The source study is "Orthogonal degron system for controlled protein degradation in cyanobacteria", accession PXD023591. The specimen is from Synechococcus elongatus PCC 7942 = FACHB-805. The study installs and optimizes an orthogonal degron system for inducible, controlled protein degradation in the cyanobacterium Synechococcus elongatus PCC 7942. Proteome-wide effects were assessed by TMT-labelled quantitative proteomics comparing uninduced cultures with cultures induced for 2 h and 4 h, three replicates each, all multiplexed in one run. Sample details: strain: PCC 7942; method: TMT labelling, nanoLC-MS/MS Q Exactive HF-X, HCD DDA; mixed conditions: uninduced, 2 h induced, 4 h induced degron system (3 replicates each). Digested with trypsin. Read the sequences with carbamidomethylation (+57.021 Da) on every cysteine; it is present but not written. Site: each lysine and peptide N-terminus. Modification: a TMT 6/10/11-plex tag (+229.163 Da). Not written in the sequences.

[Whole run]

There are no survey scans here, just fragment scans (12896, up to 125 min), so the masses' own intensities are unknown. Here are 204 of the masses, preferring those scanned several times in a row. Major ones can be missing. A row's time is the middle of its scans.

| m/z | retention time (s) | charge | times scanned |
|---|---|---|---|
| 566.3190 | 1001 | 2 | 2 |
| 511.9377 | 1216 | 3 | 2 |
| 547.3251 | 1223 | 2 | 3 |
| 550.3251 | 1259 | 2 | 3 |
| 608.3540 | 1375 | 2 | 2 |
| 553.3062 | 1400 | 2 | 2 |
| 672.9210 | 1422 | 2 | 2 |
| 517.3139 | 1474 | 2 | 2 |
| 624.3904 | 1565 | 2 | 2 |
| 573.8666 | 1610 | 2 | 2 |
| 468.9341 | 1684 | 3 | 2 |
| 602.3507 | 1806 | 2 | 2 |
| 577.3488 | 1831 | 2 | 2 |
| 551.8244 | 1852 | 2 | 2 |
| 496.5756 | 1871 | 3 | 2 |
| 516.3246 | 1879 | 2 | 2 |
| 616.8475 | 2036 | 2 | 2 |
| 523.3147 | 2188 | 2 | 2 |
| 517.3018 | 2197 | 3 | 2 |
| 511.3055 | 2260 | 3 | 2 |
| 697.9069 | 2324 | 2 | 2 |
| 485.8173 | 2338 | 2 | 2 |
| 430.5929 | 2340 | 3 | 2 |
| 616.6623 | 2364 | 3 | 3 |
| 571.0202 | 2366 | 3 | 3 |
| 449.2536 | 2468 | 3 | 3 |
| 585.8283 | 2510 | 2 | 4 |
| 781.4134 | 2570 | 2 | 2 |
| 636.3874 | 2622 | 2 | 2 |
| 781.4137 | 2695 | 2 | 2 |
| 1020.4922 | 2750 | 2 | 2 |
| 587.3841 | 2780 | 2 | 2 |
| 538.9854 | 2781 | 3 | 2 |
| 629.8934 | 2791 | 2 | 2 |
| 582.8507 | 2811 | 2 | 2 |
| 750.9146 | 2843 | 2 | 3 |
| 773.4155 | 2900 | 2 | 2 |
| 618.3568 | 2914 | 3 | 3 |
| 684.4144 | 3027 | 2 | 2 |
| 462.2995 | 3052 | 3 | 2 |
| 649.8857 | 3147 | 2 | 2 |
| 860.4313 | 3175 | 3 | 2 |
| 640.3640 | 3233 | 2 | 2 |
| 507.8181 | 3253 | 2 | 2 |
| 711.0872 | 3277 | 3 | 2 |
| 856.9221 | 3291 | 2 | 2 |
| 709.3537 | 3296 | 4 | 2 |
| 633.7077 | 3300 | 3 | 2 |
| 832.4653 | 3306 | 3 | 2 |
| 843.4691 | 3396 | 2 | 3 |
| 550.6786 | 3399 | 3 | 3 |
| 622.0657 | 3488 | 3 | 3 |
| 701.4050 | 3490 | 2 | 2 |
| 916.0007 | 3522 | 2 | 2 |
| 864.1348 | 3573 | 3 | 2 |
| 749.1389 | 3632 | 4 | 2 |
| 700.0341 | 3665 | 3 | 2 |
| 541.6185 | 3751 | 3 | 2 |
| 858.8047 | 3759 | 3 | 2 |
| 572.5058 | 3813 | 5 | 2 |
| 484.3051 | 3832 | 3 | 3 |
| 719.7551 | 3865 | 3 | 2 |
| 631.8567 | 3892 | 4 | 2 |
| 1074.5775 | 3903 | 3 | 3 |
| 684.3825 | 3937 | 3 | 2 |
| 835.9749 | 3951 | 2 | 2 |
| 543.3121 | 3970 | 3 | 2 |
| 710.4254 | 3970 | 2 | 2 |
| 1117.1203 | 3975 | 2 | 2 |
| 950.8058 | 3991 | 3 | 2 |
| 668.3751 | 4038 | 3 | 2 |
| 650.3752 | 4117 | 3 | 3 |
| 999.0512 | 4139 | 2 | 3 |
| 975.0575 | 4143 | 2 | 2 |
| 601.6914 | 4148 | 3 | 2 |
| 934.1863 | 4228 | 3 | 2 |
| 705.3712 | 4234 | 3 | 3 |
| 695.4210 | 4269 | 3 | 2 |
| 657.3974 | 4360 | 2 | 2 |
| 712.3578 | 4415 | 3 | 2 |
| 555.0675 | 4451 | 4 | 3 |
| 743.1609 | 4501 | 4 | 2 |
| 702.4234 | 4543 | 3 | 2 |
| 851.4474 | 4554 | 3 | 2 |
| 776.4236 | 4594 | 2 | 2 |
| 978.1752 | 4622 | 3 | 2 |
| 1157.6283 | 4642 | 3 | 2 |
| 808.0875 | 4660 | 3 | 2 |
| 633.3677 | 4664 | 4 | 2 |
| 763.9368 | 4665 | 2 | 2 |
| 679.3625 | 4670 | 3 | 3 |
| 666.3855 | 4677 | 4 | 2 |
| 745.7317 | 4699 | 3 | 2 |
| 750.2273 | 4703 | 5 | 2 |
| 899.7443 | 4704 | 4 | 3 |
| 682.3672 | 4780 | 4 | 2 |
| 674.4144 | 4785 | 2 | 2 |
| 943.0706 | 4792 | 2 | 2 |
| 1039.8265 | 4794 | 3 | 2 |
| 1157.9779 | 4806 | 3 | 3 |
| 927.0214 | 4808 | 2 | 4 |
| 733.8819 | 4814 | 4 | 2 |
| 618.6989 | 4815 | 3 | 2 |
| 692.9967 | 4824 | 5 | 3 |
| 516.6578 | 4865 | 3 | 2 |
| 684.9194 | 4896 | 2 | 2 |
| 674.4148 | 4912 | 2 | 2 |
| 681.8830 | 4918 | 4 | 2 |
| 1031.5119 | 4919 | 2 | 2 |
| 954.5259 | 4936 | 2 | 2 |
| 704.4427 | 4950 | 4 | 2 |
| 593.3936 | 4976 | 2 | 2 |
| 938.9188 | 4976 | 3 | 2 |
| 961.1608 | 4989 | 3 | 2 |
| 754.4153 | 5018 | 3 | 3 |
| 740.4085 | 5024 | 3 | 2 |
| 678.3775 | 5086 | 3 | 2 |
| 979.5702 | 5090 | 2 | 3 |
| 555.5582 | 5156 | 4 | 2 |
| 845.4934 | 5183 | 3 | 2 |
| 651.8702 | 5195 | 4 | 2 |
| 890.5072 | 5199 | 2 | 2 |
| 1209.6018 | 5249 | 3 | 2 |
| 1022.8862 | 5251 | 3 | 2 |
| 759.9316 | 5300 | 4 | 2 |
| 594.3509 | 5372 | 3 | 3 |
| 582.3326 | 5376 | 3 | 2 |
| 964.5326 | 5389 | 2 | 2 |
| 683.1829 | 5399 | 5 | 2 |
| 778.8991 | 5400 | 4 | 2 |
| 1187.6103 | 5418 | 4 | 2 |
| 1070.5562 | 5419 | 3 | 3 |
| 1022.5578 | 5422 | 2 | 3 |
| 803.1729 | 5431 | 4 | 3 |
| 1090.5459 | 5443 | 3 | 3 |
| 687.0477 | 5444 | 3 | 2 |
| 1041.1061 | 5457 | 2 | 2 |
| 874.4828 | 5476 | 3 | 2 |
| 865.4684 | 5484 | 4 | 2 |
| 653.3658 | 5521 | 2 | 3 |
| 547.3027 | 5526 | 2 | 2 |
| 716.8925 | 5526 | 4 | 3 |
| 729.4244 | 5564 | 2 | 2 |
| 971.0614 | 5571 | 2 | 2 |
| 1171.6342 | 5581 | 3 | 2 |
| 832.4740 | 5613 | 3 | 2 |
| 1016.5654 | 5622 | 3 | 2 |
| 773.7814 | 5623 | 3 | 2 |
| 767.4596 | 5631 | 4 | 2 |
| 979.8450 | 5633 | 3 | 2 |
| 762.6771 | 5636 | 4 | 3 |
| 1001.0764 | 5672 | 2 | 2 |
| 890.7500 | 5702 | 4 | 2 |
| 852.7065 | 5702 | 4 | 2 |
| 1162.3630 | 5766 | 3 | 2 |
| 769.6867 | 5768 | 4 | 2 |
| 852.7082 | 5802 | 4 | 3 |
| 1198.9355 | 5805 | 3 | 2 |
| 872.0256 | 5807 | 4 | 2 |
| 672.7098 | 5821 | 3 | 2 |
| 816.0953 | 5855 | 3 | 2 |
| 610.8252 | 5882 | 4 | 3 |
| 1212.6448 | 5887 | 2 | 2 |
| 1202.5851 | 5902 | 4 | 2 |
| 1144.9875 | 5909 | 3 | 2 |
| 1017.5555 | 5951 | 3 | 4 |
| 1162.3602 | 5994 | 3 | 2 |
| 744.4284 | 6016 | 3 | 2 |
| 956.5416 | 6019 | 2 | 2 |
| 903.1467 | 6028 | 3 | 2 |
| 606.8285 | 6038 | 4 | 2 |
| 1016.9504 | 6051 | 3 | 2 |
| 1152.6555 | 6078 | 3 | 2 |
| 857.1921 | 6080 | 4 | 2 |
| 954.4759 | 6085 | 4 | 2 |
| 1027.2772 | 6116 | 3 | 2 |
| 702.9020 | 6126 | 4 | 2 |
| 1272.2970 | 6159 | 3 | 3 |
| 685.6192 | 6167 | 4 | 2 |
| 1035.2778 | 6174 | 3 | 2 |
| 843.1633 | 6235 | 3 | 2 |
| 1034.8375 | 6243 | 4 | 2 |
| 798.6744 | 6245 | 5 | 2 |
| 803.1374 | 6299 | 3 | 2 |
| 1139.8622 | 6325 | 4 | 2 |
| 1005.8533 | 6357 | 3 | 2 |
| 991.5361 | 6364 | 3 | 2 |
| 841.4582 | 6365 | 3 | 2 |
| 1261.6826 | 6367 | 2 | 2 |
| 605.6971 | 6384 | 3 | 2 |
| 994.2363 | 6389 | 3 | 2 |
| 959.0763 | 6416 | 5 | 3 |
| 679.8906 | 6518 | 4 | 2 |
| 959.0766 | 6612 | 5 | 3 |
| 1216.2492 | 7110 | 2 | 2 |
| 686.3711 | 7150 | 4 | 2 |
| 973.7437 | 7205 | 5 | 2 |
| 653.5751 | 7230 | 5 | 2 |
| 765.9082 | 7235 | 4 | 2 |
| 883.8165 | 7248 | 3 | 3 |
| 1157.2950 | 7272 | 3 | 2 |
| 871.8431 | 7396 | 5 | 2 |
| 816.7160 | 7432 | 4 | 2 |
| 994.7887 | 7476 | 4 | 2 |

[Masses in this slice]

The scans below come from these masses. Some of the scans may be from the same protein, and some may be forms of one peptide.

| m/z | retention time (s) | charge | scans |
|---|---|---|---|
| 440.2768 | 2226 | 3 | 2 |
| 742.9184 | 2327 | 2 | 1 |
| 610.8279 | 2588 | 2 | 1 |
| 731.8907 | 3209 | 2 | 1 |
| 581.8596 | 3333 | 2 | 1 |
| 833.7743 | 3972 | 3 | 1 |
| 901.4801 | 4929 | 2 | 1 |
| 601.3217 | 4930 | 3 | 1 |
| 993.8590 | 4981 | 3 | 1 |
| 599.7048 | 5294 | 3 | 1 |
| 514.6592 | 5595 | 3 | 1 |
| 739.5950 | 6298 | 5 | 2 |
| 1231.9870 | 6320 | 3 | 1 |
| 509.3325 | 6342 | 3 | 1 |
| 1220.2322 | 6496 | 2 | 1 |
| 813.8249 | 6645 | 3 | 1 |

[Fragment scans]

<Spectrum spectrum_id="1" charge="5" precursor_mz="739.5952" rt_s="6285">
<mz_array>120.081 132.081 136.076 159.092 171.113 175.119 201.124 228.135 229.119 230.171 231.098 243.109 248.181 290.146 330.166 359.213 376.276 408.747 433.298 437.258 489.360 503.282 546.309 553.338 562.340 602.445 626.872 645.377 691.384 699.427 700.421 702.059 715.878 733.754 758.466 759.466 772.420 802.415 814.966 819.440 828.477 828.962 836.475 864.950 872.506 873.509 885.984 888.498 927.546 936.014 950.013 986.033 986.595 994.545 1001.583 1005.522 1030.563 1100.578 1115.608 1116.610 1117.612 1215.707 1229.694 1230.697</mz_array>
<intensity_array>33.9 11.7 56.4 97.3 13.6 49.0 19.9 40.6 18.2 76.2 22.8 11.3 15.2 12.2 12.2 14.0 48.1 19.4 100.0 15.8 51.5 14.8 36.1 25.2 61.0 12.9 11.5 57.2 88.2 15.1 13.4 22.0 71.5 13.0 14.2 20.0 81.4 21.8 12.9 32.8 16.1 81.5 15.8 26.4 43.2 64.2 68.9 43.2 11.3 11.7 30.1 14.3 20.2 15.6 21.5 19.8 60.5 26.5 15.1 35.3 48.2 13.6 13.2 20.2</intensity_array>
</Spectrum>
Ions assigned:
433.30 → y2
159.09 → Imm-W
691.38 → y4
828.96 → b12++
772.42 → b11++
230.17 → tag ion
715.88 → b10++
885.98 → b13++
562.34 → y3
136.08 → Imm-Y
376.28 → y1
228.14 → int. LN
819.44 → y5
950.01 → b14++
1100.58 → b17++
231.10 → int. TE
802.42 → y5-NH3
201.12 → int. VE-CO
1005.52 → y6
229.12 → int. VE
503.28 → b2
330.17 → int. TEV
243.11 → int. NQ
Proposed sequence: SWITEAERVELLNQATEVINYWQEEGK - confident
Another precursor seems to contribute: SSAAVLGGLIDIGNTVLLDR (3+, m/z 738.43): y1 175.12, y2 290.15, b4 546.31, b5 645.38, b6 758.47, b8 872.51, y10 1115.61

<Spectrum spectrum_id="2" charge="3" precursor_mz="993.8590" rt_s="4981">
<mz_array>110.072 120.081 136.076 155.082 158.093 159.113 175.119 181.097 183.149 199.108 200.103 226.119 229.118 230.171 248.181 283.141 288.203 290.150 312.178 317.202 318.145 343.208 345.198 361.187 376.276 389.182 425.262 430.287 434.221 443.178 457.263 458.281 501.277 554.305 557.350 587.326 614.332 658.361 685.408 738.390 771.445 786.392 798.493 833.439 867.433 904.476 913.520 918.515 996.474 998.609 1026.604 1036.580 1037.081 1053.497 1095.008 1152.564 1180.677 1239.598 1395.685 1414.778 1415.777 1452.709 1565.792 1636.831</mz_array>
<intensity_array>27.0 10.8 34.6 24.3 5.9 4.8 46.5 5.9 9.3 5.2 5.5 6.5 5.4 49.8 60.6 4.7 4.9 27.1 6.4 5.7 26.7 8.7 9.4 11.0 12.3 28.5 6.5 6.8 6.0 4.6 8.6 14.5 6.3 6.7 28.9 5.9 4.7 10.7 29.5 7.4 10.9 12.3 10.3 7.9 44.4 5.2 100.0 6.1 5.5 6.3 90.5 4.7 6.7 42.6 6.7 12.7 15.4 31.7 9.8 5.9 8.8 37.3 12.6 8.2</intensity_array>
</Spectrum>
Ions assigned:
913.52 → b6
1026.60 → b7
230.17 → tag ion
175.12 → y1
867.43 → y7
1053.50 → y9
1452.71 → y14
136.08 → Imm-Y
1239.60 → y11
685.41 → b4
557.35 → b3
389.18 → int. PGYA
110.07 → Imm-H
318.15 → int. PGY
155.08 → int. PG
1180.68 → b9
458.28 → b2
1152.56 → y10
1565.79 → y15
798.49 → b5
1395.69 → y13
345.20 → b1
1415.78 → b11 isotope
1636.83 → y16
430.29 → a2
554.31 → y4
425.26 → y3
312.18 → y2
998.61 → a7
434.22 → y7++
158.09 → y1-NH3
1414.78 → b11
317.20 → a1
996.47 → y8
229.12 → int. LD
443.18 → int. EPSE
Proposed sequence: DLVQLDLPGYAIGGVSVGEPSEEIHR - confident

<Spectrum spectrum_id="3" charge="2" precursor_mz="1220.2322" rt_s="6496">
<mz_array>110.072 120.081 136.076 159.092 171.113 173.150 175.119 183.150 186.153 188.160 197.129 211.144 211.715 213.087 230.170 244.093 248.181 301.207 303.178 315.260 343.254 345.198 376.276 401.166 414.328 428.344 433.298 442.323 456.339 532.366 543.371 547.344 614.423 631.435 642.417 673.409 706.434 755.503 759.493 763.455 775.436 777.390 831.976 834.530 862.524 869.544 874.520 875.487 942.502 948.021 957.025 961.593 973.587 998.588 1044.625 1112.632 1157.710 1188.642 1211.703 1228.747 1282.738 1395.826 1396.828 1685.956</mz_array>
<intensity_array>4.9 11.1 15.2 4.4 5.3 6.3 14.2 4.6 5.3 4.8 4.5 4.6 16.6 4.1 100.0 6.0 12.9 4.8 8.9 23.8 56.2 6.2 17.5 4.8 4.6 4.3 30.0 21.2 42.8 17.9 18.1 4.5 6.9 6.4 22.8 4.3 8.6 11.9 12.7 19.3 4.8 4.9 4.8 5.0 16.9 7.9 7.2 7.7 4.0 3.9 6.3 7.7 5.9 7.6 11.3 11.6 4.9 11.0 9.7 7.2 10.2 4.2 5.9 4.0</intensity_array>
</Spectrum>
Ions assigned:
230.17 → tag ion
343.25 → b1
456.34 → b2
433.30 → y2
315.26 → a1
642.42 → b3
532.37 → y3
376.28 → y1
759.49 → y5
755.50 → b4
1112.63 → b7
1044.63 → y8
1282.74 → b9
1211.70 → b8
869.54 → b5
998.59 → b6
1228.75 → y10
874.52 → y6
614.42 → a3
631.44 → y4
244.09 → int. NE
1396.83 → b10 isotope
973.59 → y7
171.11 → int. VA
1157.71 → y9
159.09 → Imm-W
428.34 → a2
1395.83 → b10
Proposed sequence: ILWLNENVAIAVDQVVGK - confident

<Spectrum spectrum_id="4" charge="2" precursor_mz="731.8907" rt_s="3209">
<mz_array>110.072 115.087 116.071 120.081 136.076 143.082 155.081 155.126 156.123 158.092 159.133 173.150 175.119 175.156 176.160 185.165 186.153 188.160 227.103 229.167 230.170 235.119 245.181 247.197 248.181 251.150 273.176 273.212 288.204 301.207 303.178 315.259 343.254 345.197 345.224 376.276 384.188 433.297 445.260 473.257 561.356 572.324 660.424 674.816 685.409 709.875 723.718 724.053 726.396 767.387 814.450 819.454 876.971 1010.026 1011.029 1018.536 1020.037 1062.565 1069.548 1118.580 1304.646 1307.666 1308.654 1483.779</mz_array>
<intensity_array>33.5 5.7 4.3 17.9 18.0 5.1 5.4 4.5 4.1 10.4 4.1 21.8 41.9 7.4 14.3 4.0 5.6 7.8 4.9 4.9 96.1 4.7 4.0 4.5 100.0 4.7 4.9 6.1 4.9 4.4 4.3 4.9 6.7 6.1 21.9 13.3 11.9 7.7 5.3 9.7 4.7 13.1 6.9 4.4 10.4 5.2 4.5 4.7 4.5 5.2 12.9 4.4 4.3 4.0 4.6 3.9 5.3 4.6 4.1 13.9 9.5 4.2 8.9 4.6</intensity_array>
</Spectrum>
Ions assigned:
230.17 → tag ion
175.12 → y1
120.08 → Imm-F
1118.58 → y10
572.32 → b4
814.45 → b6
384.19 → y3-NH3
685.41 → b5
158.09 → y1-NH3
473.26 → b3
345.20 → b1
445.26 → a3
1062.57 → b8
Proposed sequence: DGAVIEFTPER - confident

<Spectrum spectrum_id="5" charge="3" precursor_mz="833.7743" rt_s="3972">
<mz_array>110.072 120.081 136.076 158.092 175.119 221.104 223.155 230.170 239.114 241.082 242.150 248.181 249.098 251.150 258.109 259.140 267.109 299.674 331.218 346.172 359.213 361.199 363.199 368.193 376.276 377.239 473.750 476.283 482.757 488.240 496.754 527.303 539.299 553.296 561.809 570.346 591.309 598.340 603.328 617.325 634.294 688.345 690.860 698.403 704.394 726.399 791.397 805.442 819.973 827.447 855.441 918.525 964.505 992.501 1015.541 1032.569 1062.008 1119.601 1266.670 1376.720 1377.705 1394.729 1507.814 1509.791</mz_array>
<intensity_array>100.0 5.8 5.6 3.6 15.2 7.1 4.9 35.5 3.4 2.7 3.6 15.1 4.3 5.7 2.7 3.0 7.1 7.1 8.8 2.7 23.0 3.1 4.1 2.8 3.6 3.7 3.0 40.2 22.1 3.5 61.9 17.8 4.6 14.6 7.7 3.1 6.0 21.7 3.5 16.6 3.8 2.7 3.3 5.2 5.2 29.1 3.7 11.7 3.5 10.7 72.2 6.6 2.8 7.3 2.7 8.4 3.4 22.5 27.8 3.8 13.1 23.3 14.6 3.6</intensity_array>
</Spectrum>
Ions assigned:
110.07 → Imm-H
855.44 → b6
496.75 → b7++
476.28 → y4
230.17 → tag ion
726.40 → b5
1266.67 → y11
1394.73 → y12
359.21 → b1
1119.60 → y10
598.34 → b4
527.30 → b3
617.33 → b9++
175.12 → y1
553.30 → b8++
1507.81 → y13
1377.71 → y12-NH3
805.44 → y7
827.45 → a6
331.22 → a1
1032.57 → y9
992.50 → b7
267.11 → int. EH
918.53 → y8
591.31 → y5
120.08 → Imm-F
251.15 → int. HL
698.40 → a5
704.39 → y6
223.16 → int. HL-CO
249.10 → int. EH-H2O
363.20 → y3
634.29 → int. PAAQEH
1376.72 → y12-H2O
791.40 → b12++
158.09 → y1-NH3
242.15 → int. LQ
488.24 → b7-NH3++
239.11 → int. EH-CO
690.86 → b10++
570.35 → a4
259.14 → y2-NH3
964.51 → a7
368.19 → int. PAAQ
258.11 → int. QE
346.17 → y3-NH3
1015.54 → y9-NH3
Proposed sequence: EPAAQEHLQFSNLTLDLSTR - confident

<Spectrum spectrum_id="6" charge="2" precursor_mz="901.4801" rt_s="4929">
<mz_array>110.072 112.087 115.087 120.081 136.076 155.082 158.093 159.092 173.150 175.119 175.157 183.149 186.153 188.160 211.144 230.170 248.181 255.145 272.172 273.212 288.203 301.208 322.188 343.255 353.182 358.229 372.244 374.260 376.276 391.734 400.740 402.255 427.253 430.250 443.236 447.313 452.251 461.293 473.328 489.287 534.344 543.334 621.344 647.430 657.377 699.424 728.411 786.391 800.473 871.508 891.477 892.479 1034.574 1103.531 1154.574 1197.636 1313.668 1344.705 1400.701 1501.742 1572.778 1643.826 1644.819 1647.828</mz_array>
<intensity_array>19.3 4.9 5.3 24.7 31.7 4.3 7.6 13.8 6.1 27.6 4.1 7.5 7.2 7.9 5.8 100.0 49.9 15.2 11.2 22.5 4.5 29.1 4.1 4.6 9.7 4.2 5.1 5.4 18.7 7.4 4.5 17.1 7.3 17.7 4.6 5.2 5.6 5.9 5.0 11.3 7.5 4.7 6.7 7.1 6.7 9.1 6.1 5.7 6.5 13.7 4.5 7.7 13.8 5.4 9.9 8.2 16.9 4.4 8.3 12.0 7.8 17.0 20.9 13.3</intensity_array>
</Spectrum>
Ions assigned:
230.17 → tag ion
136.08 → Imm-Y
301.21 → b1
175.12 → y1
120.08 → Imm-F
273.21 → a1
402.26 → b2
1313.67 → y10
255.15 → y2-NH3
159.09 → Imm-W
1034.57 → b8
871.51 → b7
1501.74 → y12
489.29 → b3
272.17 → y2
699.42 → b5
1400.70 → y11
1197.64 → b9
892.48 → precursor-H2O++
158.09 → y1-NH3
183.15 → int. PL-CO
800.47 → b6
461.29 → a3
211.14 → int. PL
374.26 → a2
1103.53 → y8
112.09 → Imm-R-NH3
1344.71 → b10
Proposed sequence: ATSPLTAYYFWPR - confident
Another precursor seems to contribute: AEINAYFDISAK (2+, m/z 900.50): y1 376.28, b2 430.25, y2 447.31, y3 534.34, b3 543.33, y4 647.43, b4 657.38, b5 728.41, b6 891.48

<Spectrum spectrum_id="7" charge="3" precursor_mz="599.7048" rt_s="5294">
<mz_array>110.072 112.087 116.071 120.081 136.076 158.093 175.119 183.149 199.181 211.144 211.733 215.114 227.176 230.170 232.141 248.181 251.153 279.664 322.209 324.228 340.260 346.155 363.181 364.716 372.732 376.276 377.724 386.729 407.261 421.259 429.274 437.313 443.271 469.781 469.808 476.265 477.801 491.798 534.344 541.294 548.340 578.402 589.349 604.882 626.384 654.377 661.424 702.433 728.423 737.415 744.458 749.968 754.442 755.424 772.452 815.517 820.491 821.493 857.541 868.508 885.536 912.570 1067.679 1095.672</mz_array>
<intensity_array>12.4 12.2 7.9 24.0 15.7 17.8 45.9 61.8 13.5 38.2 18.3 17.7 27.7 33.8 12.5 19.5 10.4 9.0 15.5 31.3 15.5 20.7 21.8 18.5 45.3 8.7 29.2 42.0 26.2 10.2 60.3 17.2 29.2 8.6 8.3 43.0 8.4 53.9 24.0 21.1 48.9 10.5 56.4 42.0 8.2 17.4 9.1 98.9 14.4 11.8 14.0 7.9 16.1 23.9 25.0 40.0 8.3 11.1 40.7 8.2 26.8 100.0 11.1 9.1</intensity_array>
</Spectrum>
Ions assigned:
912.57 → y8
702.43 → y6
183.15 → int. IP-CO
589.35 → y5
491.80 → b7++
548.34 → b8++
175.12 → y1
476.27 → y4
604.88 → b9++
386.73 → b5++
857.54 → a6
815.52 → y7
211.14 → int. IP
230.17 → tag ion
324.23 → int. IPI
377.72 → b5-H2O++
443.27 → b6++
227.18 → int. IL
885.54 → b6
772.45 → b5
755.42 → b5-NH3
363.18 → y3
541.29 → b3-NH3
346.16 → y3-NH3
158.09 → y1-NH3
215.11 → y2-NH3
654.38 → b4-NH3
437.31 → int. IPIL
754.44 → b5-H2O
340.26 → int. ILL
744.46 → a5
199.18 → int. IL-CO
232.14 → y2
112.09 → Imm-R-NH3
1067.68 → a8
251.15 → b2++
1095.67 → b8
661.42 → b10++
279.66 → b3++
868.51 → b6-NH3
Proposed sequence: DRGLTIPILLLMGR - confident

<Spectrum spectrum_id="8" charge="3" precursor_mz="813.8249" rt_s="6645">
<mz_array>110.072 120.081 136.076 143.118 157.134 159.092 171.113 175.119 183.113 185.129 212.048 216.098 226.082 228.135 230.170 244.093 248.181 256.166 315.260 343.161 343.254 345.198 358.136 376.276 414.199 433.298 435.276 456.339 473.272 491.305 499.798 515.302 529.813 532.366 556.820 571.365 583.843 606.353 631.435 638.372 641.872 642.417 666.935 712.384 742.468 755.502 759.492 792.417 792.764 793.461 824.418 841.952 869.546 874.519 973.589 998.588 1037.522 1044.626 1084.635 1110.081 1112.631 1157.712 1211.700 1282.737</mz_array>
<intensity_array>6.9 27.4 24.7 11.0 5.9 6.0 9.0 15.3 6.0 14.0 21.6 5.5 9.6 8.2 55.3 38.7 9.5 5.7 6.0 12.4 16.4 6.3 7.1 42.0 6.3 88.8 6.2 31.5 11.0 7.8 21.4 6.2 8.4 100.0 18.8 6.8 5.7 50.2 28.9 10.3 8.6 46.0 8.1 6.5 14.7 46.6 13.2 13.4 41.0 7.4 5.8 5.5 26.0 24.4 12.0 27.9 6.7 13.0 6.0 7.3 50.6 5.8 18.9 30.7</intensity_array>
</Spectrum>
The same neutral mass as scan 3, at another charge, but 2 min later. Recurring here: scan 3's y2, y3, y4, y5, y6, y7, y8 and y9.
Ions assigned:
532.37 → y3
433.30 → y2
230.17 → tag ion
1112.63 → b7
755.50 → b4
642.42 → b3
376.28 → y1
244.09 → int. NE
456.34 → b2
1282.74 → b9
631.44 → y4
998.59 → b6
869.55 → b5
874.52 → y6
1211.70 → b8
343.25 → b1
742.47 → y5-NH3
185.13 → int. AI
759.49 → y5
1044.63 → y8
343.16 → int. ENV
973.59 → y7
143.12 → int. VA-CO
226.08 → int. NE-H2O
171.11 → int. VA
228.14 → int. LN
358.14 → int. NEN
414.20 → int. ENVA
159.09 → Imm-W
315.26 → a1
1084.64 → a7
157.13 → int. AI-CO
1157.71 → y9
256.17 → int. AIA
216.10 → int. NE-CO
Proposed sequence: ILWLNENVAIAVDQVVGK - probable

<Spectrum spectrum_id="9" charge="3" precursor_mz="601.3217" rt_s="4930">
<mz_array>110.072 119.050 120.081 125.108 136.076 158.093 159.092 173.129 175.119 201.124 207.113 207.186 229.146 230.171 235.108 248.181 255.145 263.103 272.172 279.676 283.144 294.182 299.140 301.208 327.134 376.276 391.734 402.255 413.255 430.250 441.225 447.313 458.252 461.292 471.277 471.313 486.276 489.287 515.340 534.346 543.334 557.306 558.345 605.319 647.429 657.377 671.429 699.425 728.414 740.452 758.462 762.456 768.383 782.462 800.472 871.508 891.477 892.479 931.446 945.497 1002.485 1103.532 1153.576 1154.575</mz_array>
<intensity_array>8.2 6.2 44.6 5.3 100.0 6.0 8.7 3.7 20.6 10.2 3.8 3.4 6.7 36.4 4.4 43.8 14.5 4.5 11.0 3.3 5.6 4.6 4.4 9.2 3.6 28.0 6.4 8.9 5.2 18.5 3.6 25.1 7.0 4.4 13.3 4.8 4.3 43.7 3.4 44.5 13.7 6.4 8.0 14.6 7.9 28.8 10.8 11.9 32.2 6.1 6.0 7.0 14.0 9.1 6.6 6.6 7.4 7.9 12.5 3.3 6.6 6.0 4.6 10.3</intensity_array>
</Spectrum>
Same neutral mass as scan 6, in a different charge state and at about the same time. The peaks in common include that scan's b2, b3, b5, b6, b7, y1, y2 and y8.
Ions assigned:
136.08 → Imm-Y
120.08 → Imm-F
489.29 → b3
230.17 → tag ion
175.12 → y1
605.32 → y4
255.15 → y2-NH3
768.38 → y5
471.28 → b3-H2O
931.45 → y6
699.43 → b5
272.17 → y2
671.43 → a5
301.21 → b1
782.46 → b6-H2O
402.26 → b2
159.09 → Imm-W
458.25 → y3
800.47 → b6
871.51 → b7
1002.49 → y7
158.09 → y1-NH3
1103.53 → y8
461.29 → a3
299.14 → int. YY-CO
235.11 → int. AY
207.11 → int. AY-CO
327.13 → int. YY
441.23 → y3-NH3
Proposed sequence: ATSPLTAYYFWPR - confident
Another precursor seems to contribute: AEINAYFDISAK (3+, m/z 600.67): y1 376.28, b2 430.25, y2 447.31, y3 534.35, b3 543.33, y4 647.43, b4 657.38, b5 728.41, y5 762.46, b6 891.48, b8 1153.58

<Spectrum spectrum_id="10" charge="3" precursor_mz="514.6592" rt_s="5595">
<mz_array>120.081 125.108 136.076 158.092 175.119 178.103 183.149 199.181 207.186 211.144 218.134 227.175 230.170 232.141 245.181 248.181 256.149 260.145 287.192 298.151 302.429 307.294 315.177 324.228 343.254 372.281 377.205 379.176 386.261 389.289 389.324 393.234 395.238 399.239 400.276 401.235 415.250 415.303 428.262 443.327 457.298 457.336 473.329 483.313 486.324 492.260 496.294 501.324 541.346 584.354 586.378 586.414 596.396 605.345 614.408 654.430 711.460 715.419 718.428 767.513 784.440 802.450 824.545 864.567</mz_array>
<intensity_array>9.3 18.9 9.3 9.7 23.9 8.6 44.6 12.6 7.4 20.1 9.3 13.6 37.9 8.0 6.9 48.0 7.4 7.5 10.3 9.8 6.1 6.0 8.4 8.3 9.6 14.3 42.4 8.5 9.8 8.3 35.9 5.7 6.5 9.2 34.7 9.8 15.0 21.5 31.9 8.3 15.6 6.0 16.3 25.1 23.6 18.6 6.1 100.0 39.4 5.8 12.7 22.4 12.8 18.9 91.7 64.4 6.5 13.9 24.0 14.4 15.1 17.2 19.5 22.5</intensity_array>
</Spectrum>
Ions assigned:
501.32 → b3
614.41 → b4
654.43 → y6-CH4SO
541.35 → y5-CH4SO
230.17 → tag ion
400.28 → b2
428.26 → y4-CH4SO
483.31 → b3-H2O
718.43 → y6
175.12 → y1
864.57 → y8-CH4SO
586.41 → a4
824.55 → b6
605.35 → y5
492.26 → y4
473.33 → a3
767.51 → y7-CH4SO
372.28 → a2
596.40 → b4-H2O
287.19 → b1
158.09 → y1-NH3
379.18 → y3
315.18 → y3-CH4SO
324.23 → int. IPI
232.14 → y2
711.46 → b5
Proposed sequence: GLTIPILLLM(ox)GR - confident

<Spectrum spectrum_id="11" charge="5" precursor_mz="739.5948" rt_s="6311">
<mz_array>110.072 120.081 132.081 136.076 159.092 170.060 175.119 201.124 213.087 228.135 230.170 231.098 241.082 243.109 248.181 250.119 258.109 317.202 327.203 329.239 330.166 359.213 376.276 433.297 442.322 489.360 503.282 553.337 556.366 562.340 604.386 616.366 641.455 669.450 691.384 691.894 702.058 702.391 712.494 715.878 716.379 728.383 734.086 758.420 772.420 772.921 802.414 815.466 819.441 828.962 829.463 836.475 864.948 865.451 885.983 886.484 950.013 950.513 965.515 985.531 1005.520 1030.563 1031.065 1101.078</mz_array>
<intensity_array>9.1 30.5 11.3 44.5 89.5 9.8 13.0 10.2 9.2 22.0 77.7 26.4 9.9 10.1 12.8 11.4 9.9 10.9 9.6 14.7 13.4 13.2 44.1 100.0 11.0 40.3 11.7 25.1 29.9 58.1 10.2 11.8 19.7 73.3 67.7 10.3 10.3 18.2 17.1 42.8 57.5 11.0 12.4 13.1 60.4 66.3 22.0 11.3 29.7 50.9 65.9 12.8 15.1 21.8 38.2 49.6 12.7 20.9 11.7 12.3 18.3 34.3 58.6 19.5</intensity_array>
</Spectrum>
Same precursor as scan 1 and at about the same time. Recurring here: that scan's b13++, b14++, y1, y2, y3, y4, y5 and y6.
Ions assigned:
433.30 → y2
159.09 → Imm-W
230.17 → tag ion
691.38 → y4
772.92 → b11++ isotope
829.46 → b12++ isotope
772.42 → b11++
562.34 → y3
716.38 → b10++ isotope
828.96 → b12++
886.48 → b13++ isotope
136.08 → Imm-Y
376.28 → y1
715.88 → b10++
885.98 → b13++
819.44 → y5
231.10 → int. TE
802.41 → y5-NH3
228.14 → int. LN
950.51 → b14++ isotope
1005.52 → y6
330.17 → int. TEV
950.01 → b14++
985.53 → b15++
616.37 → b3
503.28 → b2
317.20 → b1
243.11 → int. NQ
258.11 → int. QE
327.20 → int. VIN
213.09 → int. TE-H2O
Proposed sequence: SWITEAERVELLNQATEVINYWQEEGK - confident

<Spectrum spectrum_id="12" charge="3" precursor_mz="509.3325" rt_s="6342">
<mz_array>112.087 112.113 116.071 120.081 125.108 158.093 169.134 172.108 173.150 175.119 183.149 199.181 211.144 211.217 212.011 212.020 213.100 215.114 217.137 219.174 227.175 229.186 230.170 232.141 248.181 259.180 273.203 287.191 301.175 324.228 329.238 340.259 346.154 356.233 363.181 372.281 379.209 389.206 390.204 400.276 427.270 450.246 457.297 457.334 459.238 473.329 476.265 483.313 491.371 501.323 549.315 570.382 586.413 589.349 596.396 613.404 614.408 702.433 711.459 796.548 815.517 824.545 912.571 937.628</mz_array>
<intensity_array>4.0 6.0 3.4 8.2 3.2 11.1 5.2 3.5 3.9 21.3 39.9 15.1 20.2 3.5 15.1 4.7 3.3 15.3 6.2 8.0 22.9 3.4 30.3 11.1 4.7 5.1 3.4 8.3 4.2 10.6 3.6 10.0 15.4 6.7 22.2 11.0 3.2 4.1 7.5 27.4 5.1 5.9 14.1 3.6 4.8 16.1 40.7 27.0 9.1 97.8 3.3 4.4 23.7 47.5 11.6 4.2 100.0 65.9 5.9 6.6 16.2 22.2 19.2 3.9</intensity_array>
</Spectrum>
Against scan 10, the neutral mass is about 15.98 Da lighter. Recurring here: that scan's b1, b2, b3, b4, b5, b6, y1 and y2. Shifted by that mass: that scan's y6 to 702.43.
Ions assigned:
614.41 → b4
501.32 → b3
702.43 → y6
589.35 → y5
476.27 → y4
183.15 → int. IP-CO
230.17 → tag ion
400.28 → b2
483.31 → b3-H2O
586.41 → a4
227.18 → int. IL
824.55 → b6
363.18 → y3
175.12 → y1
211.14 → int. IP
912.57 → y8
815.52 → y7
473.33 → a3
346.15 → y3-NH3
215.11 → y2-NH3
199.18 → int. IL-CO
596.40 → b4-H2O
232.14 → y2
158.09 → y1-NH3
372.28 → a2
324.23 → int. IPI
340.26 → int. ILL
287.19 → b1
796.55 → a6
711.46 → b5
459.24 → y4-NH3
112.09 → Imm-R-NH3
937.63 → b7
Proposed sequence: GLTIPILLLMGR - probable

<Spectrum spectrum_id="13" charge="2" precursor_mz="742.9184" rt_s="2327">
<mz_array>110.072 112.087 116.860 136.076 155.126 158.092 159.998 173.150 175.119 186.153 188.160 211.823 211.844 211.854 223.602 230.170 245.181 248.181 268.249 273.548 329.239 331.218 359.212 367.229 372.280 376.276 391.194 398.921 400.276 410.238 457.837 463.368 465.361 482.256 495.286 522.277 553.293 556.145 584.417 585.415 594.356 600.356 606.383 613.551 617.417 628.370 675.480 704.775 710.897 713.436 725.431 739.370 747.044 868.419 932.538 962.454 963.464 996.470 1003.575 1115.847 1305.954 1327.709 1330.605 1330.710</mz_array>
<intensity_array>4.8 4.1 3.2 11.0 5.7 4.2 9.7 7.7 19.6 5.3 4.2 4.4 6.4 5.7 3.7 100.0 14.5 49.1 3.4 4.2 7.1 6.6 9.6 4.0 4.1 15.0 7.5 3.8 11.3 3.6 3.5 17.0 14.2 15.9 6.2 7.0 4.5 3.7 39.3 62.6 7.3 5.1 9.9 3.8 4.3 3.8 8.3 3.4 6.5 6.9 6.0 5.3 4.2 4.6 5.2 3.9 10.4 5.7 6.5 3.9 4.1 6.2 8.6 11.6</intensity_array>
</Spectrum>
Ions assigned:
230.17 → tag ion
482.26 → b2
376.28 → y1
1003.58 → y6
996.47 → b6
739.37 → b4
932.54 → y5
110.07 → Imm-H
868.42 → b5
553.29 → b3
617.42 → y3
367.23 → b1
Proposed sequence: HDAWEQLK - probable

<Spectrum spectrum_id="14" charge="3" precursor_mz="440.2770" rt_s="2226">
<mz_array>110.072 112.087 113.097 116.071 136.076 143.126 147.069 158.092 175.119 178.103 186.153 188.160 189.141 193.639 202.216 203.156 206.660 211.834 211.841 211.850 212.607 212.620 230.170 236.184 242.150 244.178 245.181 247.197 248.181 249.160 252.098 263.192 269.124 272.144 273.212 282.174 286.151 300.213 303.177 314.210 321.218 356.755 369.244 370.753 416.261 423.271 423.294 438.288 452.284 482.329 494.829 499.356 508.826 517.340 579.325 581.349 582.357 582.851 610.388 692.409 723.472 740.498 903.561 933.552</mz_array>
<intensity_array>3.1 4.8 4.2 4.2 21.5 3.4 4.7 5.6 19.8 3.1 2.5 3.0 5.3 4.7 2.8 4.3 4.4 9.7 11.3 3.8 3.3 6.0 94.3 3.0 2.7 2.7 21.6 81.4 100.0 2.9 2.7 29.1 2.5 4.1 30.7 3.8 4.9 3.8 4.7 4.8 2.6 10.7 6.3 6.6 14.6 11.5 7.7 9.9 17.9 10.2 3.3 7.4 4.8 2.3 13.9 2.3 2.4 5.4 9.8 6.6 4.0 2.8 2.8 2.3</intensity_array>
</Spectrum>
Ions assigned:
230.17 → tag ion
136.08 → Imm-Y
175.12 → y1
452.28 → b5++
416.26 → y3
579.33 → y4
482.33 → b2-NH3
610.39 → b3-NH3
499.36 → b2
692.41 → y5
370.75 → b4++
158.09 → y1-NH3
286.15 → y2-NH3
314.21 → b3++
508.83 → b6++
112.09 → Imm-R-NH3
193.64 → b1++
303.18 → y2
723.47 → b4-NH3
740.50 → b4
903.56 → b5
933.55 → y7
Proposed sequence: RLQLYLQR - confident

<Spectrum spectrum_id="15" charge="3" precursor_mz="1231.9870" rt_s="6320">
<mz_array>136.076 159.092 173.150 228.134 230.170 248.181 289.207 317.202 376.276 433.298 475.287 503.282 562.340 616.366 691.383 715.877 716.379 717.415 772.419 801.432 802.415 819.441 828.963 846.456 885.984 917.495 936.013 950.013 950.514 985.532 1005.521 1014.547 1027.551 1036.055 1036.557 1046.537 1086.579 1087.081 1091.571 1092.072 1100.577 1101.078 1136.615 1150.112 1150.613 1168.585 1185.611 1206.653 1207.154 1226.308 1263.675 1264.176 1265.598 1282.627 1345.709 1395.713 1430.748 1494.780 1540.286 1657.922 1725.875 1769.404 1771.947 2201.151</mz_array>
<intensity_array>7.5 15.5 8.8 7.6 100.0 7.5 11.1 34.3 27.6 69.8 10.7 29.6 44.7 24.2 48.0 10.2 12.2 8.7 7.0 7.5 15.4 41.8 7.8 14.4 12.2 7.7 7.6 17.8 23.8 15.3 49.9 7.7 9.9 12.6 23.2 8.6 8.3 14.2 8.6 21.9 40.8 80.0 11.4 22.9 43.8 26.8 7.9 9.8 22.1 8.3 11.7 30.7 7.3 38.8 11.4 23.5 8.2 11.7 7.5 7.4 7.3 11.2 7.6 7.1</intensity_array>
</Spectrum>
The same neutral mass as scan 1, at another charge. The peaks in common include scan 1's b14++, b17++, y1, y2, y3, y4, y5 and y6.
Ions assigned:
230.17 → tag ion
1101.08 → b17++ isotope
433.30 → y2
1005.52 → y6
691.38 → y4
562.34 → y3
1150.61 → b18++ isotope
819.44 → y5
1100.58 → b17++
1282.63 → y8
317.20 → b1
1264.18 → b20++ isotope
503.28 → b2
376.28 → y1
1168.59 → y7
616.37 → b3
950.51 → b14++ isotope
1395.71 → y9
1036.56 → b16++ isotope
1150.11 → b18++
1207.15 → b19++ isotope
1092.07 → b17-NH3++
950.01 → b14++
159.09 → Imm-W
802.42 → y5-NH3
985.53 → b15++
846.46 → b5
1036.06 → b16++
716.38 → b10++ isotope
885.98 → b13++
1263.68 → b20++
1494.78 → y10
289.21 → a1
475.29 → a2
715.88 → b10++
1027.55 → b16-NH3++
1206.65 → b19++
717.42 → b4
1091.57 → b17-H2O++
1046.54 → b7
1226.31 → precursor-NH3+++
1430.75 → b10
1185.61 → b8-NH3
828.96 → b12++
917.50 → b6
228.13 → int. LN
136.08 → Imm-Y
801.43 → y5-H2O
1265.60 → y8-NH3
772.42 → b11++
Proposed sequence: SWITEAERVELLNQATEVINYWQEEGK - confident

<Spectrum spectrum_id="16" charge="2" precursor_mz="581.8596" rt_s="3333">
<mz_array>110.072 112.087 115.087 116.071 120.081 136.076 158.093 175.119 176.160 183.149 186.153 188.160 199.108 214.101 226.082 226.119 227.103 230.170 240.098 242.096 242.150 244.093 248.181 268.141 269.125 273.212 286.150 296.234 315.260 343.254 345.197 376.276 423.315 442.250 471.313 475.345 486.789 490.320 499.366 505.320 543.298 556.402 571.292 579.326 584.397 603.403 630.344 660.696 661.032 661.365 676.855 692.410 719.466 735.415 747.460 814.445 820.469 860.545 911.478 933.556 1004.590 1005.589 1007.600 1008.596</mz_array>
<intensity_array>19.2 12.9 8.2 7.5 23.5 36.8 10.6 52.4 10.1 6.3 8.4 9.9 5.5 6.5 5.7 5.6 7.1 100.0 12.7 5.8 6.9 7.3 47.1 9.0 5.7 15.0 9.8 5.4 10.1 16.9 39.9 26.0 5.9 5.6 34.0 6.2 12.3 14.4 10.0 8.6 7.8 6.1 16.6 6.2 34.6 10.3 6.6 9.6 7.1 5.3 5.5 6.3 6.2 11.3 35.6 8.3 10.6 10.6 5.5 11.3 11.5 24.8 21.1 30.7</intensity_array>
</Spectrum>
Relative to scan 14, this peptide measures about 156.10 Da lighter. The peaks in common include scan 14's y1, y4 and y5. Shifted by that mass: scan 14's b2 to 343.25 (b1 here), b4 to 584.40 (b3 here), b5 to 747.46 (b4 here).
Ions assigned:
230.17 → tag ion
175.12 → y1
136.08 → Imm-Y
747.46 → b4
584.40 → b3
471.31 → b2
343.25 → b1
112.09 → Imm-R-NH3
158.09 → y1-NH3
860.55 → b5
820.47 → y6
315.26 → a1
286.15 → y2-NH3
692.41 → y5
579.33 → y4
719.47 → a4
556.40 → a3
Proposed sequence: LQLYLQR - confident

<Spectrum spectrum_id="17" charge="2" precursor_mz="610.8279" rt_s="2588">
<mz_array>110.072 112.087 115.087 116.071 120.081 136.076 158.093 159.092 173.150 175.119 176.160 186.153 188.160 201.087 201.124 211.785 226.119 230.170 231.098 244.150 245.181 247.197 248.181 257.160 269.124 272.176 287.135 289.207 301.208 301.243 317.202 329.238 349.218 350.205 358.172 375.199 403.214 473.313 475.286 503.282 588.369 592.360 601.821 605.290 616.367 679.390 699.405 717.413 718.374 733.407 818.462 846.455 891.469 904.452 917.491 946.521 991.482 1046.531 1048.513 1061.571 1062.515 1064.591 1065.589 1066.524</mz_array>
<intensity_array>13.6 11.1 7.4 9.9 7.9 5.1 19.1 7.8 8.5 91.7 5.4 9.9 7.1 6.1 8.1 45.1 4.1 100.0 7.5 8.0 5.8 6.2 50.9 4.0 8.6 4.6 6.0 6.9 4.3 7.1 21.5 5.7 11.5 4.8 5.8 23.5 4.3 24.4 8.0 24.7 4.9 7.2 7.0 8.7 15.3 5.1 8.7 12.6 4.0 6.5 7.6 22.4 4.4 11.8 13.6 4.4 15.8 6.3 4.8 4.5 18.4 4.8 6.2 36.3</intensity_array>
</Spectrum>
Against scan 11, the neutral mass is about 2473.30 Da lighter. Recurring here: scan 11's b1, b2 and b3.
Ions assigned:
230.17 → tag ion
175.12 → y1
503.28 → b2
375.20 → y3
846.46 → b5
317.20 → b1
158.09 → y1-NH3
616.37 → b3
917.49 → b6
717.41 → b4
904.45 → y7
112.09 → Imm-R-NH3
699.41 → b4-H2O
605.29 → y5
475.29 → a2
159.09 → Imm-W
818.46 → a5
601.82 → precursor-H2O++
289.21 → a1
1046.53 → b7
287.14 → y2-NH3
358.17 → y3-NH3
588.37 → a3
718.37 → y6
Proposed sequence: SWITEAER - confident

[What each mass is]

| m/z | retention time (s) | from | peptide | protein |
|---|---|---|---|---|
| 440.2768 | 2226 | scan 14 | RLQLYLQR | nblR |
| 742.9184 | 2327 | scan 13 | HDAWEQLK | mut3G |
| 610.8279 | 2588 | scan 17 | SWITEAER | mut3G |
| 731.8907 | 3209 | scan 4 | DGAVIEFTPER | tgt |
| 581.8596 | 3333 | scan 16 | LQLYLQR | nblR |
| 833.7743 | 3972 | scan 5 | EPAAQEHLQFSNLTLDLSTR | nblR |
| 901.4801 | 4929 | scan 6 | ATSPLTAYYFWPR | mut3G |
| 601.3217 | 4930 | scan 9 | ATSPLTAYYFWPR | mut3G |
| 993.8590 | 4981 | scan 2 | DLVQLDLPGYAIGGVSVGEPSEEIHR | tgt |
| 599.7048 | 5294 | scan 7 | DRGLTIPILLLMGR | nblR |
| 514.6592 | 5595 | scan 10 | GLTIPILLLM(ox)GR | nblR |
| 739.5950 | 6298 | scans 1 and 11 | SWITEAERVELLNQATEVINYWQEEGK | mut3G |
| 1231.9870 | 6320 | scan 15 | SWITEAERVELLNQATEVINYWQEEGK | mut3G |
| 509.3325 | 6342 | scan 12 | GLTIPILLLMGR | nblR |
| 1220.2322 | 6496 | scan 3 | ILWLNENVAIAVDQVVGK | mut3G |
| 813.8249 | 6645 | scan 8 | ILWLNENVAIAVDQVVGK | mut3G |

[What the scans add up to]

- Scans 1, 3, 6, 8, 9, 11, 13, 15 and 17: 5 peptides of Probable small ribosomal subunit protein cS23 (mut3G, O05161). These scans cover residues 21-59 and 66-92 of its 112 residues.
- Scans 2 and 4: 2 peptides of Queuine tRNA-ribosyltransferase (tgt, Q8GAA6). These scans cover residues 130-140 and 214-239 of its 384 residues.
- Scans 5, 7, 10, 12, 14 and 16: 5 peptides of Response regulator NblR (nblR, O68523). These scans cover residues 74-87 and 117-144 of its 228 residues.